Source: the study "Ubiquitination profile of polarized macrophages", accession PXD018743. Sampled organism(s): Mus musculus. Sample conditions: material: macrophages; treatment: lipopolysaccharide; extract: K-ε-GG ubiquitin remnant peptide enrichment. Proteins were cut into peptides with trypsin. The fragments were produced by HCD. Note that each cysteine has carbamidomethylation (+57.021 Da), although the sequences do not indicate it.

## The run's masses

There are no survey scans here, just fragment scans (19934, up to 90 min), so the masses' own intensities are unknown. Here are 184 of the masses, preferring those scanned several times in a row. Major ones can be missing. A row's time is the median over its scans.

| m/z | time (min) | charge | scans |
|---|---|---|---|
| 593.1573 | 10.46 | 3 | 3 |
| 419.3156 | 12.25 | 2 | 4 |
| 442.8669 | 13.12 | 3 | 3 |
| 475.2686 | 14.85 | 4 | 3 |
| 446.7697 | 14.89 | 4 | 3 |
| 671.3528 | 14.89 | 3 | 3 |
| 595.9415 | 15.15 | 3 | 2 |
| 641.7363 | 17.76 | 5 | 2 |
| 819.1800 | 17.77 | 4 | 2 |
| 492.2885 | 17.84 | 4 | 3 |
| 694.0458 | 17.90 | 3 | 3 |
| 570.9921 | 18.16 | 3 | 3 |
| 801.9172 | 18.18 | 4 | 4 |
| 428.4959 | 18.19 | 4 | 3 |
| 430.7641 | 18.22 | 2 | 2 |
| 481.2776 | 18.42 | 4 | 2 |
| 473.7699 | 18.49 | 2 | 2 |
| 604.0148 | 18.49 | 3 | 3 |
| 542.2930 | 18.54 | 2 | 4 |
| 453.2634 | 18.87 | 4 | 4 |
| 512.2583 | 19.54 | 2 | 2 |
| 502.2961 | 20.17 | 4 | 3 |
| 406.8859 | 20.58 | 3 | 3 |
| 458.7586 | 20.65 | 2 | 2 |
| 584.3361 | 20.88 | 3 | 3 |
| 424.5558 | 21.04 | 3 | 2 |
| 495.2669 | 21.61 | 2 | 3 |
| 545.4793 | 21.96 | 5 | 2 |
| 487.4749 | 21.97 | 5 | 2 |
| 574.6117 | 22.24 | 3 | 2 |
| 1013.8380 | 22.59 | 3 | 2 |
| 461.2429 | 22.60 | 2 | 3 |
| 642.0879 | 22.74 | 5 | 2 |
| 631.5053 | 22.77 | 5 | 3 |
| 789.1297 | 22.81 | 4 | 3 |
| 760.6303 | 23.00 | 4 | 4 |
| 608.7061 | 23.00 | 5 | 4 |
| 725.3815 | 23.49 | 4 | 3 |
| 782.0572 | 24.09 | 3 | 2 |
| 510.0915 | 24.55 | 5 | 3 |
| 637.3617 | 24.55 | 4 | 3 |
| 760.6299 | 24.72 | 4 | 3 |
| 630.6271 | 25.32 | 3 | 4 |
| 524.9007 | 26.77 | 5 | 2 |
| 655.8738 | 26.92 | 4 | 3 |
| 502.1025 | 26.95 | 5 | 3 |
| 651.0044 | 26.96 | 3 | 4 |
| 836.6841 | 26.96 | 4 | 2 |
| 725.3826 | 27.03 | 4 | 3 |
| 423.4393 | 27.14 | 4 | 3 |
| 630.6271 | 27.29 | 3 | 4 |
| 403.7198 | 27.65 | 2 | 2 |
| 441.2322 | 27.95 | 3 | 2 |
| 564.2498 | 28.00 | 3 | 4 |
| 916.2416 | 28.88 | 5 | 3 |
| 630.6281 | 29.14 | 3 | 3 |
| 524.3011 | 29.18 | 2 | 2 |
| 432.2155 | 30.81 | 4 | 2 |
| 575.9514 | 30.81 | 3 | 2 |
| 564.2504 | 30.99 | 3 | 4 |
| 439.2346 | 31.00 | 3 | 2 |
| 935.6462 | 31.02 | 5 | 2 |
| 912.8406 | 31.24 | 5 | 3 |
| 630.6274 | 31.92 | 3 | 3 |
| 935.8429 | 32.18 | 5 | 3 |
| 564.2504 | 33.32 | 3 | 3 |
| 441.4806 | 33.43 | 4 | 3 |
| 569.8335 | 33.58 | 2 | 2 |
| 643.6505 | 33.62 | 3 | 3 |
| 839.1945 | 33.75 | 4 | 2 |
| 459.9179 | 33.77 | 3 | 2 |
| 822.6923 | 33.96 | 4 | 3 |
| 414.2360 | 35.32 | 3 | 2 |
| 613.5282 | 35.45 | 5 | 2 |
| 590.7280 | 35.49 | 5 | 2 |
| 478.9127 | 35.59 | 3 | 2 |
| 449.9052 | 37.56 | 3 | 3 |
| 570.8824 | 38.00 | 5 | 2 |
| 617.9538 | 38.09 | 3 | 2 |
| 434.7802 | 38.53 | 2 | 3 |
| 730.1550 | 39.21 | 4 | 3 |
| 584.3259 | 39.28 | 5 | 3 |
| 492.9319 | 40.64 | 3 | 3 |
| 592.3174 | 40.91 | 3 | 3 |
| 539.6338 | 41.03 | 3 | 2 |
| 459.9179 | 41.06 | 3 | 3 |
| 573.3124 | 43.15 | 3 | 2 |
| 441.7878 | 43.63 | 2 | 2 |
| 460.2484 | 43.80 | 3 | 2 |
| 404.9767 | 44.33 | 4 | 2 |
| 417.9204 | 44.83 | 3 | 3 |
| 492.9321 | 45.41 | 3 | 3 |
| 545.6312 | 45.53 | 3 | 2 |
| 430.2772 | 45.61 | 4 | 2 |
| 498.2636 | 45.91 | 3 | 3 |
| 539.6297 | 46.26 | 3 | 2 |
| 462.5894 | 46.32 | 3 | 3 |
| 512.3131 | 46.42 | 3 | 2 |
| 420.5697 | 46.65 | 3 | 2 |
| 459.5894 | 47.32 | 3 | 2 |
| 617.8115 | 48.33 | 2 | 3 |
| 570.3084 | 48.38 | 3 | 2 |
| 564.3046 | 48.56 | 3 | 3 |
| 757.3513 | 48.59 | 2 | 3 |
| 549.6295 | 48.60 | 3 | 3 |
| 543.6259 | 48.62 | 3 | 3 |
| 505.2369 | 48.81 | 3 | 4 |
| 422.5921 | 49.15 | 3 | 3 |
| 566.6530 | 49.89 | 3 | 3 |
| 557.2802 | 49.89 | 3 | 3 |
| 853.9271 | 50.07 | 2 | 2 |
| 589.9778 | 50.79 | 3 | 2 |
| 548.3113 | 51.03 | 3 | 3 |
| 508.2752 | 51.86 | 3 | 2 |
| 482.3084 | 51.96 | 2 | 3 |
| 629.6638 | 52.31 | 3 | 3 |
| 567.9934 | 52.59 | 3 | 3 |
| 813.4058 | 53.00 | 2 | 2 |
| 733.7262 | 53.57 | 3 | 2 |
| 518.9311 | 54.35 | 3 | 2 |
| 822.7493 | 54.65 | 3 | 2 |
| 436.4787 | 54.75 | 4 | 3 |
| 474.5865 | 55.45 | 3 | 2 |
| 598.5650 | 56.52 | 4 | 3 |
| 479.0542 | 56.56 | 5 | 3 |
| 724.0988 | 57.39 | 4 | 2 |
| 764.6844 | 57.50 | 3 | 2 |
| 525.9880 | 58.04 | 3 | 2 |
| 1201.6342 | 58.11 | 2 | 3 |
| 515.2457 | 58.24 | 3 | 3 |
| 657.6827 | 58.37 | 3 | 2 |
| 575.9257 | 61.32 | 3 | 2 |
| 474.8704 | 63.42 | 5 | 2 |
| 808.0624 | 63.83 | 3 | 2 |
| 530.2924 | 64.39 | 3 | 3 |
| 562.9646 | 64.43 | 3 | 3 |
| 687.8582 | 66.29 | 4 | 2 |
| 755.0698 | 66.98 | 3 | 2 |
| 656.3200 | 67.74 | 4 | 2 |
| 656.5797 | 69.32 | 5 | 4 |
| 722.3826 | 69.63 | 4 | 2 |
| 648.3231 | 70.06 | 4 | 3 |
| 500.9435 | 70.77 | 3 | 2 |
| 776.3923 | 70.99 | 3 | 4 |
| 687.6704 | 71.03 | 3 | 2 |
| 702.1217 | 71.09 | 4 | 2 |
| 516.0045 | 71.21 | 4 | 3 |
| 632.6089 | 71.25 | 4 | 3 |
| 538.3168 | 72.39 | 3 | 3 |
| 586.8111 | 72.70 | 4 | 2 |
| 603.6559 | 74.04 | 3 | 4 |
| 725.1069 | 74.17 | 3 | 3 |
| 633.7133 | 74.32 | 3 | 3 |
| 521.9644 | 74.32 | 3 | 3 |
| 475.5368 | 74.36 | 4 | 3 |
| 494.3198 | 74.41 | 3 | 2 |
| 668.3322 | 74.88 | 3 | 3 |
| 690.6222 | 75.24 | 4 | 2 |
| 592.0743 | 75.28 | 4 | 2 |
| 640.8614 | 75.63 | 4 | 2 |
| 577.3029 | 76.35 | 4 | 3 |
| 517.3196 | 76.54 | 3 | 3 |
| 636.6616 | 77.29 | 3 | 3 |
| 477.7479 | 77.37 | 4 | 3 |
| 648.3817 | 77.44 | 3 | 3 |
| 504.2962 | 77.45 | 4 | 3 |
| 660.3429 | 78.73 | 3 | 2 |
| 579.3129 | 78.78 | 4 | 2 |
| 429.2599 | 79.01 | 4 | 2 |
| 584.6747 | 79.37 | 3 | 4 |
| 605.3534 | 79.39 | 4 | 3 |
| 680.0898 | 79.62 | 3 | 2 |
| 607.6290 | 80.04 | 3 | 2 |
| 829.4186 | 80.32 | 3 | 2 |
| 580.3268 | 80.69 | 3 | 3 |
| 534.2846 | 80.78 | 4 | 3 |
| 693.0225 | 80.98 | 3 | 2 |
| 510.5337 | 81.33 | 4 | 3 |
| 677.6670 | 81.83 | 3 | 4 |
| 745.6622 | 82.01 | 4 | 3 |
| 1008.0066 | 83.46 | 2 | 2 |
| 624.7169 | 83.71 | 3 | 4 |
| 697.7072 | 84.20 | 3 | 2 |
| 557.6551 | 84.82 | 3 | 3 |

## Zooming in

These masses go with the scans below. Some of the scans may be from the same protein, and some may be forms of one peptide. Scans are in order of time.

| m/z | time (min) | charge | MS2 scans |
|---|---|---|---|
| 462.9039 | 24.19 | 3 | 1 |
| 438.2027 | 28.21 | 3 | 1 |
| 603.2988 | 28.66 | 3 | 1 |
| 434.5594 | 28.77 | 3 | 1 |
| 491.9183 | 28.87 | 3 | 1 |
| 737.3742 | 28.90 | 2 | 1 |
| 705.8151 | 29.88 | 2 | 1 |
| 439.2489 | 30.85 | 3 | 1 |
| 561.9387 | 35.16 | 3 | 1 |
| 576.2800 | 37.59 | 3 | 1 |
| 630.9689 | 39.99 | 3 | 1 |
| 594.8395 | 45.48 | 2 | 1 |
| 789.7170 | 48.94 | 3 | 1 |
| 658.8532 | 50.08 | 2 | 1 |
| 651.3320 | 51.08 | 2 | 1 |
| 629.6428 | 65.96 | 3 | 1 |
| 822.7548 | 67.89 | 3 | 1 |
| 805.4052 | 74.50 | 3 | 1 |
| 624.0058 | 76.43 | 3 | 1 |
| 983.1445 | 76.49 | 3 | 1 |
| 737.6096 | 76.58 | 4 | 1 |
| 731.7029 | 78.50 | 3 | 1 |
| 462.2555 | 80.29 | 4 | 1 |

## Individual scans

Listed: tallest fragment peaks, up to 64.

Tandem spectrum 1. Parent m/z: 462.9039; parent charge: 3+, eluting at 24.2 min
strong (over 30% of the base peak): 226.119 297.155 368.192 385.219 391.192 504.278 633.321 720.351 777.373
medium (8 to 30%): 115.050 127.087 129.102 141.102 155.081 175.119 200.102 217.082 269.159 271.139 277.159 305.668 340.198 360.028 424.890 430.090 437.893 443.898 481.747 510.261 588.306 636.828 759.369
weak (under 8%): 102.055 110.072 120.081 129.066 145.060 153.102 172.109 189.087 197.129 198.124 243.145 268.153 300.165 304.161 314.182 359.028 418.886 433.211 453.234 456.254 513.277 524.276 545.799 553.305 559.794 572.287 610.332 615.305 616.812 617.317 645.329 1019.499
Peak identities:
- y1, 175.119
- y2, 304.161
- y3, 391.192
- y4, 504.278
- y5, 633.321
- y6, 720.351
- y7, 777.373
- y8(2+), 510.261
- y11(2+), 616.812
- y12(2+), 645.329
- b2, 155.081
- b3, 226.119
- b4, 297.155
- b5, 368.192
- b6, 610.332
- b6(2+), 305.668
- y5-18, 615.305
- y7-18, 759.369
- y10-18(2+), 572.287
- b9-18(2+), 433.211
- a2, 127.087
- a3, 198.124
- a4, 269.159
- a5, 340.198
- internal-GA, 129.066
- internal-GS, 145.060
- internal-SE-28, 189.087
- internal-GAA, 200.102
- internal-SE, 217.082
- internal-GAAA, 271.139
- internal-K[+114.0429]G, 300.165
- internal-AK[+114.0429], 314.182
- internal-AAK[+114.0429], 385.219
- internal-AAAK[+114.0429], 456.254
- imm. E, 102.055
Best hit: PGAAAK[+114.0429]GSELSER - very strong
Protein: Translation initiation factor eIF2B subunit beta (Eif2b2, Q99LD9)

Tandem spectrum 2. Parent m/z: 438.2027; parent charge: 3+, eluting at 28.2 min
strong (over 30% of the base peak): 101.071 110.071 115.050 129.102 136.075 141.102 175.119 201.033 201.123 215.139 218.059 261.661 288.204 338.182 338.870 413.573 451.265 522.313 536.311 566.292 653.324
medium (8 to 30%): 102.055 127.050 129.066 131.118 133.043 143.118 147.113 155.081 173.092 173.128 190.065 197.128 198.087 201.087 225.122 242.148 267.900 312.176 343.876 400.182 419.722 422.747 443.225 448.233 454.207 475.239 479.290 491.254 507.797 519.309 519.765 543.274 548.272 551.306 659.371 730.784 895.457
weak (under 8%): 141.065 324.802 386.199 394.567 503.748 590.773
Peak identities:
- y1, 175.119
- y2, 288.204
- y3, 451.265
- y4, 566.292
- y5, 653.324
- y6, 895.457
- y6(2+), 448.233
- y8(2+), 548.272
- b2, 218.059
- y7-18(2+), 503.748
- a2, 190.065
- internal-AEK[+114.0429], 443.225
- imm. E, 102.055
- imm. C(cam), 133.043
- imm. Y, 136.075
Best hit: GCAEK[+114.0429]SDYIR - very strong
Protein: Mesencephalic astrocyte-derived neurotrophic factor (Manf, Q9CXI5)

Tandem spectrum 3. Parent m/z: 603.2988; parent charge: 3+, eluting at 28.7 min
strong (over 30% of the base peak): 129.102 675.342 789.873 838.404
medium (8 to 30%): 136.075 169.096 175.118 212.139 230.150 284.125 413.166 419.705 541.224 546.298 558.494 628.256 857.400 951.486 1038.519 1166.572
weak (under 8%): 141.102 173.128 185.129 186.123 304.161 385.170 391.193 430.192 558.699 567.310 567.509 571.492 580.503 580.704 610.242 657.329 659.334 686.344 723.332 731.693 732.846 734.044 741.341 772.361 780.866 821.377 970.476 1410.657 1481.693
Peak identities:
- y1, 175.118
- y2, 304.161
- y3, 546.298
- y4, 675.342
- y5, 838.404
- y5(2+), 419.705
- y6, 951.486
- y7, 1038.519
- y8, 1166.572
- y10, 1410.657
- y11, 1481.693
- y11(2+), 741.341
- y12(2+), 789.873
- b2, 230.150
- b8, 857.400
- b9, 970.476
- y4-18, 657.329
- y5-17, 821.377
- y12-18(2+), 780.866
- b2-18, 212.139
- internal-PA-28, 141.102
- internal-PA, 169.096
- internal-PAD, 284.125
- internal-PADE, 413.166
- internal-PADEQ, 541.224
- internal-PADEQS, 628.256
- imm. Y, 136.075
Best hit: TKPADEQSIYEK[+114.0429]ER - very strong
Protein: SWI/SNF-related matrix-associated actin-dependent regulator of chromatin subfamily A containing DEAD/H box 1 (Smarcad1, Q04692)

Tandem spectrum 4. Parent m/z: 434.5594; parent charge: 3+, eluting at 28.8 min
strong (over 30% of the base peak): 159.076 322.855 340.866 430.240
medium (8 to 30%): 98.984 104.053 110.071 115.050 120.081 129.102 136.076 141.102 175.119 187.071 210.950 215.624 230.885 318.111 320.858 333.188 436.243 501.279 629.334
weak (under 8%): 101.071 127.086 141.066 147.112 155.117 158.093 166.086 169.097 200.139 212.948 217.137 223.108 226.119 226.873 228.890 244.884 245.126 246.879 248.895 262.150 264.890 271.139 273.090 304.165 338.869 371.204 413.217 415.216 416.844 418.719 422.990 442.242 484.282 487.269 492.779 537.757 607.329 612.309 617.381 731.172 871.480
Peak identities:
- y1, 175.119
- y2, 262.150
- y3, 333.188
- y4, 430.240
- y4(2+), 215.624
- y5, 501.279
- y6, 629.334
- y7, 871.480
- y7(2+), 436.243
- y8(2+), 492.779
- b2, 187.071
- b3, 318.111
- y1-17, 158.093
- y2-17, 245.126
- y4-17, 413.217
- y6-17, 612.309
- a2, 159.076
- internal-AP-28, 141.102
- internal-AP, 169.097
- internal-K[+114.0429]Q, 371.204
- internal-K[+114.0429]QA, 442.242
- internal-MLK[+114.0429], 487.269
- imm. Q, 101.071
- imm. M, 104.053
Best hit: DAMLK[+114.0429]QAPASR - very strong
Protein: Septin-9 (Septin9, Q80UG5)

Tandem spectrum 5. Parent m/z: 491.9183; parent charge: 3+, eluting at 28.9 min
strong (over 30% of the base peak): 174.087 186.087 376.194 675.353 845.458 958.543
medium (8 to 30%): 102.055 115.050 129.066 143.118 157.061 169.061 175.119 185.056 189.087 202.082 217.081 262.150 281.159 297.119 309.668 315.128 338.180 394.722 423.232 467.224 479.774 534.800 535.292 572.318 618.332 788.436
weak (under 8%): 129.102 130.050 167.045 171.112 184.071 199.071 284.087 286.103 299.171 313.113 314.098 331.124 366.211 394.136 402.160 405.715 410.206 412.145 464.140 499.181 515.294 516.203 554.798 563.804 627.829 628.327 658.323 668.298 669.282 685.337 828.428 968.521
Peak identities:
- y1, 175.119
- y2, 262.150
- y3, 376.194
- y4, 618.332
- y4(2+), 309.668
- y5, 675.353
- y5(2+), 338.180
- y6, 788.436
- y6(2+), 394.722
- y7, 845.458
- y7(2+), 423.232
- y8, 958.543
- y8(2+), 479.774
- y10(2+), 572.318
- b2, 202.082
- b3, 331.124
- b5, 516.203
- y5-17, 658.323
- y7-17, 828.428
- y9-18(2+), 534.800
- y9-17(2+), 535.292
- y10-17(2+), 563.804
- y11-18(2+), 627.829
- y11-17(2+), 628.327
- b2-18, 184.071
- b2-17, 185.056
- b3-18, 313.113
- b3-17, 314.098
- b5-17, 499.181
- b7-18, 668.298
- b7-17, 669.282
- a2, 174.087
- internal-LG-28, 143.118
- internal-LG, 171.112
- internal-GQ, 186.087
- internal-SE-28, 189.087
- internal-SE-18, 199.071
- internal-SE, 217.081
- internal-EGQ-18, 297.119
- internal-GQL, 299.171
- internal-EGQ, 315.128
- internal-SEGQ, 402.160
- imm. E, 102.055
Best hit: NSEGQLGLGK[+114.0429]NSR - very strong
Protein: E3 ISG15--protein ligase Herc6 (Herc6, F2Z461)

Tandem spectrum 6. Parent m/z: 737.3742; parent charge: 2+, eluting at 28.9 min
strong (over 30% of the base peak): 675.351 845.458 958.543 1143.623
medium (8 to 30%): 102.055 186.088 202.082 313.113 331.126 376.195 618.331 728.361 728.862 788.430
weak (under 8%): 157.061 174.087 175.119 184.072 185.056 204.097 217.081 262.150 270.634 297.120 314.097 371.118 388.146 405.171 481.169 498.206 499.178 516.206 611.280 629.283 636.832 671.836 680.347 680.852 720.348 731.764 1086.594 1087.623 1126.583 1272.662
The same neutral mass as scan 5, in a different charge state and at about the same time. The peaks in common include that scan's y1, y2, y3, y4, y5, y6, y7 and y8.
Peak identities:
- y1, 175.119
- y2, 262.150
- y3, 376.195
- y4, 618.331
- y5, 675.351
- y6, 788.430
- y7, 845.458
- y8, 958.543
- y9, 1086.594
- y10, 1143.623
- y11, 1272.662
- y11(2+), 636.832
- y12(2+), 680.347
- b2, 202.082
- b3, 331.126
- b4, 388.146
- b5, 516.206
- b6, 629.283
- y10-17, 1126.583
- y12-17(2+), 671.836
- b2-18, 184.072
- b2-17, 185.056
- b3-18, 313.113
- b3-17, 314.097
- b4-17, 371.118
- b5-17, 499.178
- b6-18, 611.280
- a2, 174.087
- precursor-18(2+), 728.361
- precursor-17(2+), 728.862
- internal-GQ, 186.088
- internal-SE, 217.081
- imm. E, 102.055
- y12(2+) isotope, 680.852
Best hit: NSEGQLGLGK[+114.0429]NSR - very strong
Protein: E3 ISG15--protein ligase Herc6 (Herc6, F2Z461)

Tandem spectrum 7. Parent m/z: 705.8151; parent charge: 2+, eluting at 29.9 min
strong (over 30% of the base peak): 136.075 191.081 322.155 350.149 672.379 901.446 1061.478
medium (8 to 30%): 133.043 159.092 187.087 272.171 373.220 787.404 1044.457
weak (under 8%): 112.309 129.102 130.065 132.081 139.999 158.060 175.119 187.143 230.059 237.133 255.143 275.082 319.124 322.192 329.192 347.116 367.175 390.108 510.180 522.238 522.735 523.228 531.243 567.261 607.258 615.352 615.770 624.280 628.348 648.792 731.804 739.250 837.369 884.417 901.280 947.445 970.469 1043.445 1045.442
Peak identities:
- y1, 175.119
- y2, 272.171
- y3, 373.220
- y4, 615.352
- y5, 672.379
- y6, 787.404
- y7, 901.446
- y8, 1061.478
- y8(2+), 531.243
- y9(2+), 624.280
- b2, 350.149
- b3, 510.180
- b5, 739.250
- y2-17, 255.143
- y7-17, 884.417
- y8-17, 1044.457
- y8-18(2+), 522.238
- y8-17(2+), 522.735
- y9-17(2+), 615.770
- a2, 322.155
- internal-CN, 275.082
- internal-WC-28, 319.124
- internal-WC, 347.116
- internal-CND, 390.108
- imm. C(cam), 133.043
- imm. Y, 136.075
- imm. W, 159.092
Best hit: YWCNDGK[+114.0429]TPR - very strong
Protein: Lysozyme C-2 (Lyz2, P08905) (or a close relative)

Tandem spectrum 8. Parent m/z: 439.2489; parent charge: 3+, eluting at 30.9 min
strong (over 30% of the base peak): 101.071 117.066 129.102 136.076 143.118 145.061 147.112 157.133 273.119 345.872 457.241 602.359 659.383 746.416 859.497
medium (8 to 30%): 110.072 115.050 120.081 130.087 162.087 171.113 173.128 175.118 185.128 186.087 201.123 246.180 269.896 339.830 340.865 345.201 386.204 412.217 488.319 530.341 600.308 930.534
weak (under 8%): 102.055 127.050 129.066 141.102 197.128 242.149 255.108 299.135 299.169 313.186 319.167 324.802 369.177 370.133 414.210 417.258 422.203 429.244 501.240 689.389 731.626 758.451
Peak identities:
- y1, 147.112
- y2, 246.180
- y3, 488.319
- y4, 602.359
- y5, 659.383
- y6, 746.416
- y7, 859.497
- y8, 930.534
- b2, 145.061
- b3, 273.119
- b4, 386.204
- b5, 457.241
- y1-18, 129.102
- y1-17, 130.087
- b2-18, 127.050
- b3-18, 255.108
- b4-17, 369.177
- a2, 117.066
- a5, 429.244
- internal-LA-28, 157.133
- internal-LS-28, 173.128
- internal-LA, 185.128
- internal-GQ, 186.087
- internal-LS, 201.123
- internal-QL, 242.149
- internal-GQL, 299.169
- internal-QLA, 313.186
- internal-GNK[+114.0429], 414.210
- internal-SGNK[+114.0429], 501.240
- imm. Q, 101.071
Best hit: SGQLALSGNK[+114.0429]VK - very strong
Protein: E3 ISG15--protein ligase Herc6 (Herc6, F2Z461)

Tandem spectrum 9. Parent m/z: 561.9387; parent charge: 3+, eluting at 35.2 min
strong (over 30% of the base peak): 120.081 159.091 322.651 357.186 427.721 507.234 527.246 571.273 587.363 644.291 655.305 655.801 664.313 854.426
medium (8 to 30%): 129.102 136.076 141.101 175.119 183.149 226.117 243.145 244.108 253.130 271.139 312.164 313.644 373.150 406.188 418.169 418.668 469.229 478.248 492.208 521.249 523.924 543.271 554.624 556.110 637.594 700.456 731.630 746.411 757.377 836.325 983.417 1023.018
Peak identities:
- y1, 175.119
- y3, 406.188
- y4, 507.234
- y5, 644.291
- y5(2+), 322.651
- y6, 757.377
- y7, 854.426
- y7(2+), 427.721
- y8(2+), 478.248
- y10(2+), 571.273
- y11(2+), 664.313
- y12(3+), 523.924
- b2, 357.186
- b3, 543.271
- y5-18(2+), 313.644
- y8-18(2+), 469.229
- y11-18(2+), 655.305
- y11-17(2+), 655.801
- internal-WG, 244.108
- internal-WGE, 373.150
- imm. W, 159.091
Best hit: NK[+114.0429]WGETPLHTACR - very strong
Protein: Rabankyrin-5 (Ankfy1, Q810B6)

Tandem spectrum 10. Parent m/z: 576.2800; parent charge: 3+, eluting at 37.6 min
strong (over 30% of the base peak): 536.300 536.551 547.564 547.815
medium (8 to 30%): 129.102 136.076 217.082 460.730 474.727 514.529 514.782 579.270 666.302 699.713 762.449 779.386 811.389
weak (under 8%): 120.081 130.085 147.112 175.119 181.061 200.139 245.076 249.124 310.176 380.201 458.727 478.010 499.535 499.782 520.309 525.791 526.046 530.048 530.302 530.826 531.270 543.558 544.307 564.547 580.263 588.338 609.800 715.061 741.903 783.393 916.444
Peak identities:
- y1, 175.119
- y4, 579.270
- y5, 666.302
- y6, 779.386
- y7, 916.444
- y7(2+), 458.727
- b2, 380.201
- b6, 811.389
- b7(2+), 474.727
- b8(2+), 531.270
- a6, 783.393
- imm. F, 120.081
Best hit: HK[+114.0429]NMSVHLSPCFR - very strong
Protein: Small ribosomal subunit protein uS17 (Rps11, P62281)

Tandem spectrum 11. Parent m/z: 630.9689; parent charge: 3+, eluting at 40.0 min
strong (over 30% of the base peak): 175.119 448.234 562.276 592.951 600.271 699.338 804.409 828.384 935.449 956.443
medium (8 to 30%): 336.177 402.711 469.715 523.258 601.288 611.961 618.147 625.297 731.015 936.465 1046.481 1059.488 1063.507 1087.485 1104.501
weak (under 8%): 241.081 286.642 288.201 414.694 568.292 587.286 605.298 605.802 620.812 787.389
Peak identities:
- y1, 175.119
- y2, 288.201
- y3, 448.234
- y4, 562.276
- y5, 804.409
- y5(2+), 402.711
- y6, 935.449
- y7, 1063.507
- y13(3+), 611.961
- b5, 600.271
- b6, 699.338
- b7, 828.384
- b7(2+), 414.694
- b8, 956.443
- b9, 1087.485
- y5-17, 787.389
- y7-17, 1046.481
- b8-18(2+), 469.715
- a9, 1059.488
- precursor-17(3+), 625.297
Best hit: GQREEVEQMK[+114.0429]NCLR - very strong
Protein: Hsp70-binding protein 1 (Hspbp1, Q99P31)

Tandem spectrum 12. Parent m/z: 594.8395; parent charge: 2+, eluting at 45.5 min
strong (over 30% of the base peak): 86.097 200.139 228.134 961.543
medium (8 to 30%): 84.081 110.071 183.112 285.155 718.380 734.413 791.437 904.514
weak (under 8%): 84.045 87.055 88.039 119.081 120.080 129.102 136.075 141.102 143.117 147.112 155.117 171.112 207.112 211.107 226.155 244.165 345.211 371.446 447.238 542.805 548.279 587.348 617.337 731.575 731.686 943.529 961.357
Peak identities:
- y1, 147.112
- y2, 244.165
- y3, 345.211
- y4, 587.348
- y5, 734.413
- y6, 791.437
- y7, 904.514
- y8, 961.543
- b2, 228.134
- b3, 285.155
- y1-18, 129.102
- y2-18, 226.155
- y8-18, 943.529
- b2-17, 211.107
- a1, 87.055
- a2, 200.139
- internal-IG-28, 143.117
- internal-IG, 171.112
- internal-GFK[+114.0429]T, 548.279
- imm. K-17, 84.081
- imm. L/I, 86.097
- imm. F, 120.080
Best hit: NIGLGFK[+114.0429]TPK - very strong
Protein: Small ribosomal subunit protein uS17 (Rps11, P62281)

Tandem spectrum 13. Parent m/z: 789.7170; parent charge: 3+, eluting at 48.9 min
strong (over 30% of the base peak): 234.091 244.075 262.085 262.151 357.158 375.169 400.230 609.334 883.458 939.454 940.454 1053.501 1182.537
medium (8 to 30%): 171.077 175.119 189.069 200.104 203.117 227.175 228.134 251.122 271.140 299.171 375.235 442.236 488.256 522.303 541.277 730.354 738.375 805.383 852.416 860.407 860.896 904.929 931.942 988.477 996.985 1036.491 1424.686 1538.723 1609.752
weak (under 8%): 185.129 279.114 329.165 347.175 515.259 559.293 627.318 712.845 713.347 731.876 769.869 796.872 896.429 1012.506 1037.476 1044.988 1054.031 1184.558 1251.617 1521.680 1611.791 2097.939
Peak identities:
- y1, 175.119
- y2, 262.151
- y3, 375.235
- y4, 522.303
- y5, 609.334
- y6, 738.375
- y7, 852.416
- y8, 939.454
- y9, 1053.501
- y10, 1182.537
- y11, 1424.686
- y11(2+), 712.845
- y12, 1538.723
- y12(2+), 769.869
- y13, 1609.752
- y13(2+), 805.383
- y15(2+), 904.929
- y16(2+), 940.454
- y17(2+), 996.985
- b2, 262.085
- b3, 375.169
- b4, 488.256
- b5, 559.293
- y12-17, 1521.680
- y13-17(2+), 796.872
- y14-18(2+), 860.407
- y14-17(2+), 860.896
- y15-17(2+), 896.429
- y16-17(2+), 931.942
- y17-17(2+), 988.477
- b2-18, 244.075
- b3-18, 357.158
- b5-18, 541.277
- b18-17(2+), 1044.988
- a2, 234.091
- a3, 347.175
- internal-LA, 185.129
- internal-AQ, 200.104
- internal-LL, 227.175
- internal-AAQ, 271.140
- y11(2+) isotope, 713.347
Best hit: CTLLAAQANK[+114.0429]ENSNESFISR - very strong
Protein: Rabankyrin-5 (Ankfy1, Q810B6)

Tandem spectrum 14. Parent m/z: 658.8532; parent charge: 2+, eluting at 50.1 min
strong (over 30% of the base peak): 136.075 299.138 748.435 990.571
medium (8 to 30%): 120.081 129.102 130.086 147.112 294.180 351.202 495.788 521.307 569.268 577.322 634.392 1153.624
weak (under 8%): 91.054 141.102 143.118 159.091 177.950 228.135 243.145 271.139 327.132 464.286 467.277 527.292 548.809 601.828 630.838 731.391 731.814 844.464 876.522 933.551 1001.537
Peak identities:
- y1, 147.112
- y2, 294.180
- y3, 351.202
- y4, 464.286
- y5, 521.307
- y6, 634.392
- y7, 748.435
- y8, 990.571
- y8(2+), 495.788
- y9, 1153.624
- y9(2+), 577.322
- b2, 327.132
- b3, 569.268
- y1-18, 129.102
- y1-17, 130.086
- a2, 299.138
- internal-NI, 228.135
- internal-K[+114.0429]NIG, 527.292
- imm. F, 120.081
- imm. Y, 136.075
Best hit: YYK[+114.0429]NIGLGFK - very strong
Protein: Small ribosomal subunit protein uS17 (Rps11, P62281)

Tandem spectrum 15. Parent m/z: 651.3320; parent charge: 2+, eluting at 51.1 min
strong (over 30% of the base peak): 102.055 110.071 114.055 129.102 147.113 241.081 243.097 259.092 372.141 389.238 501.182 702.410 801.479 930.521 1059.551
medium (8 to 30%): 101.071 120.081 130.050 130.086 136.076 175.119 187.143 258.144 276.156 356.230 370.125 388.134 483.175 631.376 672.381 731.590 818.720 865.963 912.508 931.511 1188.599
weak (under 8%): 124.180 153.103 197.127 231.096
Peak identities:
- y1, 147.113
- y2, 276.156
- y3, 389.238
- y4, 631.376
- y5, 702.410
- y6, 801.479
- y7, 930.521
- y8, 1059.551
- y9, 1188.599
- b1, 114.055
- b2, 243.097
- b3, 372.141
- b4, 501.182
- y1-18, 129.102
- y1-17, 130.086
- y2-18, 258.144
- y7-18, 912.508
- b4-18, 483.175
- internal-EE-28, 231.096
- internal-EE-18, 241.081
- internal-EE, 259.092
- internal-K[+114.0429]L, 356.230
- internal-EEE-18, 370.125
- internal-EEE, 388.134
- imm. E, 102.055
Best hit: [+42.0106]-AEEEVAK[+114.0429]LEK - very strong
Protein: Rabankyrin-5 (Ankfy1, Q810B6)

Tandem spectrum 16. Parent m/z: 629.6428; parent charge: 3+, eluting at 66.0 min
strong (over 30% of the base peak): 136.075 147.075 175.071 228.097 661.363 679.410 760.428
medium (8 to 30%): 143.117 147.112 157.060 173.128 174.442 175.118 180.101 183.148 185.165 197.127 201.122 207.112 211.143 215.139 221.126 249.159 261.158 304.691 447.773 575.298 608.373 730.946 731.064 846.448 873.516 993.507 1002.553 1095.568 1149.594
Peak identities:
- y1, 147.112
- y5, 661.363
- y6, 760.428
- y7, 873.516
- y8, 1002.553
- y9, 1149.594
- y9(2+), 575.298
- b2, 175.071
- y2-17, 201.122
- b2-18, 157.060
- b3-18, 228.097
- a2, 147.075
- imm. Y, 136.075
Best hit: SSAYESLM[+15.9949]EIVK[+114.0429]NSAK - strong
Protein: Importin subunit beta-1 (Kpnb1, P70168)

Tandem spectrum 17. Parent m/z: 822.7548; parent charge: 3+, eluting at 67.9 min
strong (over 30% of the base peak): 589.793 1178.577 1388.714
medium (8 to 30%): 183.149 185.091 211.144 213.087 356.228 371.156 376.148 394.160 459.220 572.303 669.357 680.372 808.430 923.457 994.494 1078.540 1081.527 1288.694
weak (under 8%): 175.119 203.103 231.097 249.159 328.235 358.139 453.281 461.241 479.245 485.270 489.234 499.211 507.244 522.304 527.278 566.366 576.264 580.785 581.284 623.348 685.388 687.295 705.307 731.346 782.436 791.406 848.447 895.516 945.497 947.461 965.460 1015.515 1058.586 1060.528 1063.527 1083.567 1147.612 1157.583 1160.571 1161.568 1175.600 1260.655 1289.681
Peak identities:
- y1, 175.119
- y4, 522.304
- y5, 623.348
- y6, 680.372
- y7, 808.430
- y8, 923.457
- y9, 994.494
- y10, 1081.527
- y11, 1178.577
- y11(2+), 589.793
- y13, 1388.714
- b2, 231.097
- b3, 394.160
- b4, 507.244
- b7, 965.460
- b8, 1078.540
- b9, 1175.600
- y7-17, 791.406
- y11-18, 1160.571
- y11-18(2+), 580.785
- y11-17(2+), 581.284
- b2-18, 213.087
- b3-18, 376.148
- b4-18, 489.234
- b5-18, 576.264
- b6-18, 705.307
- b8-18, 1060.528
- b9-18, 1157.583
- a2, 203.103
- internal-IP-28, 183.149
- internal-PS, 185.091
- internal-IP, 211.144
- internal-K[+114.0429]I-28, 328.235
- internal-K[+114.0429]I, 356.228
- internal-PSAD, 371.156
- internal-K[+114.0429]IP, 453.281
- internal-SEK[+114.0429], 459.220
- internal-EK[+114.0429]I, 485.270
- internal-PSADQ, 499.211
- internal-K[+114.0429]IPI, 566.366
- internal-LSEK[+114.0429], 572.303
- y11-18 isotope, 1161.568
Best hit: ETYLSEK[+114.0429]IPIPSADQGTFSLR - very strong
Protein: Natural resistance-associated macrophage protein 1 (Slc11a1, P41251)

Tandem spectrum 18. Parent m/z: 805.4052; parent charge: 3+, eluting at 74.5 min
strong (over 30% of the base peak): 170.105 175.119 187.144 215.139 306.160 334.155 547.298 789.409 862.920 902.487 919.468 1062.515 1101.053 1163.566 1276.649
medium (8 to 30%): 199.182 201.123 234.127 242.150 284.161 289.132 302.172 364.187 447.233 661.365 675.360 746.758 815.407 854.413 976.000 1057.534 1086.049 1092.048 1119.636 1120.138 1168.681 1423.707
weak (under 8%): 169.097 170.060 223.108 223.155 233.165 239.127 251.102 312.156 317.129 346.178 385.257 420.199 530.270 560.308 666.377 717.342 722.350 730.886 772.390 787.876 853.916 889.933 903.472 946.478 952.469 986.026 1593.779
Peak identities: none made
Best hit: no confident match
Some peaks fit a peptide that may have been co-isolated: WFLTCINQPQFR (2+, m/z 805.40): y1 175.119, b2 334.155, y4 547.298, y5 675.360, y7 902.487, y8 1062.515, y9 1163.566, y10 1276.649, y11 1423.707

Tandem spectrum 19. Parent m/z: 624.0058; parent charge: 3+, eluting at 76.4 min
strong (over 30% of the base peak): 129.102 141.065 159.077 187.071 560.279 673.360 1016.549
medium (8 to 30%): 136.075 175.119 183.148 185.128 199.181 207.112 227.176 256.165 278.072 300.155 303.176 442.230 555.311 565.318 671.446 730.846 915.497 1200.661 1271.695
Peak identities:
- y1, 175.119
- y2, 303.176
- y4, 560.279
- y5, 673.360
- y6, 915.497
- y7, 1016.549
- y8(2+), 565.318
- y9, 1200.661
- y10, 1271.695
- b2, 187.071
- a2, 159.077
- internal-LA, 185.128
- internal-IL-28, 199.181
- internal-IL, 227.176
- internal-LAA, 256.165
- internal-ADI, 300.155
Best hit: GEADILAALTK[+114.0429]LQEQR - very strong
Protein: Tripartite motif-containing protein 26 (Trim26, Q99PN3)

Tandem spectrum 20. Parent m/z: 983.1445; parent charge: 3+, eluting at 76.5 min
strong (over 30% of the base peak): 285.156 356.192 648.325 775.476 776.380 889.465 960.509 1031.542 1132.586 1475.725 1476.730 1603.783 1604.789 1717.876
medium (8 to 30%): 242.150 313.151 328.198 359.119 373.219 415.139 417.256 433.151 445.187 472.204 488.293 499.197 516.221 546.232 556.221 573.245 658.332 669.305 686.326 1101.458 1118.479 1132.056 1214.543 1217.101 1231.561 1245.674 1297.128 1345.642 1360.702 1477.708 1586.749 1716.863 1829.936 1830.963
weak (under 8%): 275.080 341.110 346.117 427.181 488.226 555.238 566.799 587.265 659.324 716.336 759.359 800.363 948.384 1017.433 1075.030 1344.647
Peak identities:
- y2, 417.256
- y3, 488.293
- y4, 648.325
- y5, 776.380
- y6, 889.465
- y7, 960.509
- y8, 1031.542
- y9, 1132.586
- y9(2+), 566.799
- y10, 1245.674
- y11, 1360.702
- y12, 1475.725
- y13, 1603.783
- y14, 1716.863
- y15, 1829.936
- b3, 285.156
- b4, 356.192
- b5, 516.221
- b6, 573.245
- b7, 686.326
- b8, 800.363
- b11, 1118.479
- b12, 1231.561
- b13, 1344.647
- y5-17, 759.359
- y13-17, 1586.749
- b5-17, 499.197
- b6-18, 555.238
- b6-17, 556.221
- b7-17, 669.305
- b11-17, 1101.458
- b12-17, 1214.543
- a4, 328.198
- a5, 488.226
- a7, 658.332
- internal-LQ, 242.150
- internal-NC, 275.080
- internal-NAC, 346.117
- internal-QDD, 359.119
- internal-NCSA, 433.151
- internal-VNAC, 445.187
- internal-LQDD, 472.204
- b13 isotope, 1345.642
- y12 isotope, 1476.730
- y13 isotope, 1604.789
- y14 isotope, 1717.876
Best hit: AVNACGINCSALLQDDITAAIQCAK[+114.0429]R - very strong
Protein: Lysozyme C-2 (Lyz2, P08905)

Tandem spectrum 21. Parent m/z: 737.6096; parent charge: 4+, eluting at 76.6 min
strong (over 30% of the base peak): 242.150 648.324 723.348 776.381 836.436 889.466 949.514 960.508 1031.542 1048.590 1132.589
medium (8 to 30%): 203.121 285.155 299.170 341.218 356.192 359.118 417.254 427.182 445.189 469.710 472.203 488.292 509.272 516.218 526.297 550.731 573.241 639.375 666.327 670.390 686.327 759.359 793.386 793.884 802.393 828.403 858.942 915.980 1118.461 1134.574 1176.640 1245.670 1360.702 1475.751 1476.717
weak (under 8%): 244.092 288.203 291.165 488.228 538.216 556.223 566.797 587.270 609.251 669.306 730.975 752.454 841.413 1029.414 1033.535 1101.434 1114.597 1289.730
Same neutral mass as scan 20, in a different charge state and at about the same time. Recurring here: scan 20's y5, y6, y7, y8, y9, y9(2+), y10 and y11.
Peak identities:
- y2, 417.254
- y3, 488.292
- y4, 648.324
- y5, 776.381
- y6, 889.466
- y7, 960.508
- y8, 1031.542
- y9, 1132.589
- y9(2+), 566.797
- y10, 1245.670
- y11, 1360.702
- y13(2+), 802.393
- y14(2+), 858.942
- b3, 285.155
- b4, 356.192
- b5, 516.218
- b6, 573.241
- b7, 686.327
- b11, 1118.461
- y5-17, 759.359
- y13-18(2+), 793.386
- y13-17(2+), 793.884
- b6-17, 556.223
- b7-17, 669.306
- b10-18, 1029.414
- b11-17, 1101.434
- a5, 488.228
- internal-LQ, 242.150
- internal-QD, 244.092
- internal-QDD, 359.118
- internal-DDIT, 445.189
- internal-LQDD, 472.203
Best hit: AVNACGINCSALLQDDITAAIQCAK[+114.0429]R - very strong
Protein: Lysozyme C-2 (Lyz2, P08905)
Further peaks fit a co-eluting peptide: GQIQVILGPMFSGK (2+, m/z 737.91): y3 291.165, b3 299.170, b5 526.297, y6 666.327, y7 723.348, y8 836.436, y9 949.514, y11 1176.640, y12 1289.730

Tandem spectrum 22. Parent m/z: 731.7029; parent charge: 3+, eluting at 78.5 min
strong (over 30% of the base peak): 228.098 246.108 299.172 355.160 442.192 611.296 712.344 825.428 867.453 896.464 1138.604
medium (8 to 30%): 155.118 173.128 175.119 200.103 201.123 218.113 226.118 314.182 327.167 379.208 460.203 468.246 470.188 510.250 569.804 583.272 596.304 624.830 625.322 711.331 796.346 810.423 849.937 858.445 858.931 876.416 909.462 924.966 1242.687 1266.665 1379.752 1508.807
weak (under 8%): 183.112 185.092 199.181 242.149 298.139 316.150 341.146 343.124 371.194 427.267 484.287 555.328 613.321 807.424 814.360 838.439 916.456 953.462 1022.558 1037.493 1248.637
Peak identities:
- y1, 175.119
- y3, 379.208
- y4, 510.250
- y5, 611.296
- y6, 712.344
- y7, 825.428
- y8, 896.464
- y9, 1138.604
- y9(2+), 569.804
- y10, 1266.665
- y11, 1379.752
- y14(2+), 867.453
- y15(2+), 924.966
- b3, 246.108
- b5, 460.203
- b8, 814.360
- y7-18, 807.424
- y10-18(2+), 624.830
- y10-17(2+), 625.322
- y14-18(2+), 858.445
- y15-17(2+), 916.456
- b3-18, 228.098
- b4-18, 327.167
- b5-18, 442.192
- b8-18, 796.346
- b10-18, 1037.493
- a3, 218.113
- internal-TV-28, 173.128
- internal-TV-18, 183.112
- internal-TV, 201.123
- internal-PQ, 226.118
- internal-LQ, 242.149
- internal-TVD-18, 298.139
- internal-K[+114.0429]A, 314.182
- internal-TVD, 316.150
- internal-DPQ, 341.146
- internal-PQE, 355.160
- internal-QEL, 371.194
- internal-K[+114.0429]AL, 427.267
- internal-PQEL, 468.246
- internal-DPQE, 470.188
- internal-LQK[+114.0429], 484.287
- internal-LQK[+114.0429]A, 555.328
- internal-PQELQ, 596.304
- internal-PQELQK[+114.0429], 838.439
Best hit: SGTVDPQELQK[+114.0429]ALTTMGFR - very strong
Protein: Sorcin (Sri, Q6P069)

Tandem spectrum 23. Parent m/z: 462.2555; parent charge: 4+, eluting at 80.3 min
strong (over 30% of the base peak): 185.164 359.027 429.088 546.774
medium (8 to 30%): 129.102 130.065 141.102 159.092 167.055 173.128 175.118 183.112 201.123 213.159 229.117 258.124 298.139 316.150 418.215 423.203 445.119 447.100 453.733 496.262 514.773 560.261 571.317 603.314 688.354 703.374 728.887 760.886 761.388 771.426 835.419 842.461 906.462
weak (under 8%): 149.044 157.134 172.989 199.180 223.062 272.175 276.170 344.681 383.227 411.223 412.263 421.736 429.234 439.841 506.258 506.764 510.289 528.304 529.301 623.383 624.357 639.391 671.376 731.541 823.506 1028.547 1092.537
Peak identities:
- y1, 175.118
- y3, 423.203
- y4, 560.261
- y5, 688.354
- y5(2+), 344.681
- y6, 835.419
- y6(2+), 418.215
- y7, 906.462
- y7(2+), 453.733
- y8, 1092.537
- y8(2+), 546.774
- y9(2+), 603.314
- y11(2+), 703.374
- y12(2+), 760.886
- b2, 213.159
- b5, 528.304
- y4-64, 496.262
- y5-64, 624.357
- y6-64, 771.426
- y7-64, 842.461
- y7-64(2+), 421.736
- y8-64, 1028.547
- y8-64(2+), 514.773
- y9-64(2+), 571.317
- y11-64(2+), 671.376
- y12-64(2+), 728.887
- b5-18, 510.289
- a2, 185.164
- internal-LDS-18, 298.139
- internal-LDS, 316.150
- internal-LDSI, 429.234
- imm. W, 159.092
- y12(2+) isotope, 761.388
Best hit: LVLDSIIWAFKHTM[+15.9949]R - very strong
Protein: Exportin-1 (Xpo1, Q6P5F9)

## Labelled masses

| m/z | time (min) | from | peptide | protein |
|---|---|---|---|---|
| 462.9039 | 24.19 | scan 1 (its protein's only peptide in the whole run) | PGAAAK[+114.0429]GSELSER | Eif2b2 (rests on one peptide) |
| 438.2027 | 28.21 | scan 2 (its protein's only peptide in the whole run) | GCAEK[+114.0429]SDYIR | Manf (rests on one peptide) |
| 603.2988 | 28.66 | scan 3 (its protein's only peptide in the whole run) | TKPADEQSIYEK[+114.0429]ER | Smarcad1 (rests on one peptide) |
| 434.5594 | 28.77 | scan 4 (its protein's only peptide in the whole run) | DAMLK[+114.0429]QAPASR | Septin9 (rests on one peptide) |
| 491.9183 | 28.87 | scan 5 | NSEGQLGLGK[+114.0429]NSR | Herc6 |
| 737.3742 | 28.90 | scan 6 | NSEGQLGLGK[+114.0429]NSR | Herc6 |
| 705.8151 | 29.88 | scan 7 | YWCNDGK[+114.0429]TPR | Lyz2 (or a close relative) |
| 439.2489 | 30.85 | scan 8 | SGQLALSGNK[+114.0429]VK | Herc6 |
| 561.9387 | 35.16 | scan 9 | NK[+114.0429]WGETPLHTACR | Ankfy1 |
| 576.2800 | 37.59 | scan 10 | HK[+114.0429]NMSVHLSPCFR | Rps11 |
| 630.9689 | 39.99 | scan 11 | GQREEVEQMK[+114.0429]NCLR | Hspbp1 |
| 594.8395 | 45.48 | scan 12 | NIGLGFK[+114.0429]TPK | Rps11 |
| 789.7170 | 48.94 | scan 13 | CTLLAAQANK[+114.0429]ENSNESFISR | Ankfy1 |
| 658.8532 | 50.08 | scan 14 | YYK[+114.0429]NIGLGFK | Rps11 |
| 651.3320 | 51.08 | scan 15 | [+42.0106]-AEEEVAK[+114.0429]LEK | Ankfy1 |
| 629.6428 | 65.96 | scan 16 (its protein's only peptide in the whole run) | SSAYESLM[+15.9949]EIVK[+114.0429]NSAK | Kpnb1 (rests on one peptide) |
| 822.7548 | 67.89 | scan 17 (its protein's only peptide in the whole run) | ETYLSEK[+114.0429]IPIPSADQGTFSLR | Slc11a1 (rests on one peptide) |
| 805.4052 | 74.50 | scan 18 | unknown | - |
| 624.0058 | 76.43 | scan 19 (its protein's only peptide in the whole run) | GEADILAALTK[+114.0429]LQEQR | Trim26 (rests on one peptide) |
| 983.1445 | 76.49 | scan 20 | AVNACGINCSALLQDDITAAIQCAK[+114.0429]R | Lyz2 |
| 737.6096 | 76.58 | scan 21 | AVNACGINCSALLQDDITAAIQCAK[+114.0429]R | Lyz2 |
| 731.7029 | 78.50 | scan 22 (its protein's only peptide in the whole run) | SGTVDPQELQK[+114.0429]ALTTMGFR | Sri (rests on one peptide) |
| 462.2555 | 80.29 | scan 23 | LVLDSIIWAFKHTM[+15.9949]R | Xpo1 |

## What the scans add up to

- Scans 5, 6 and 8: 2 peptides of E3 ISG15--protein ligase Herc6 (Herc6, F2Z461). These scans cover residues 154-166 and 209-220 of its 1003 residues.
- Scans 7, 20 and 21: 2 peptides of Lysozyme C-2 (Lyz2, P08905). These scans cover residues 81-116 of its 148 residues. 1 of the peptides could also come from a close relative.
- Scans 9, 13 and 15: 3 peptides of Rabankyrin-5 (Ankfy1, Q810B6). These scans cover residues 2-11, 34-53 and 488-500 of its 1169 residues.
- Scans 10, 12 and 14: 3 peptides of Small ribosomal subunit protein uS17 (Rps11, P62281). These scans cover residues 36-48 and 106-118 of its 158 residues.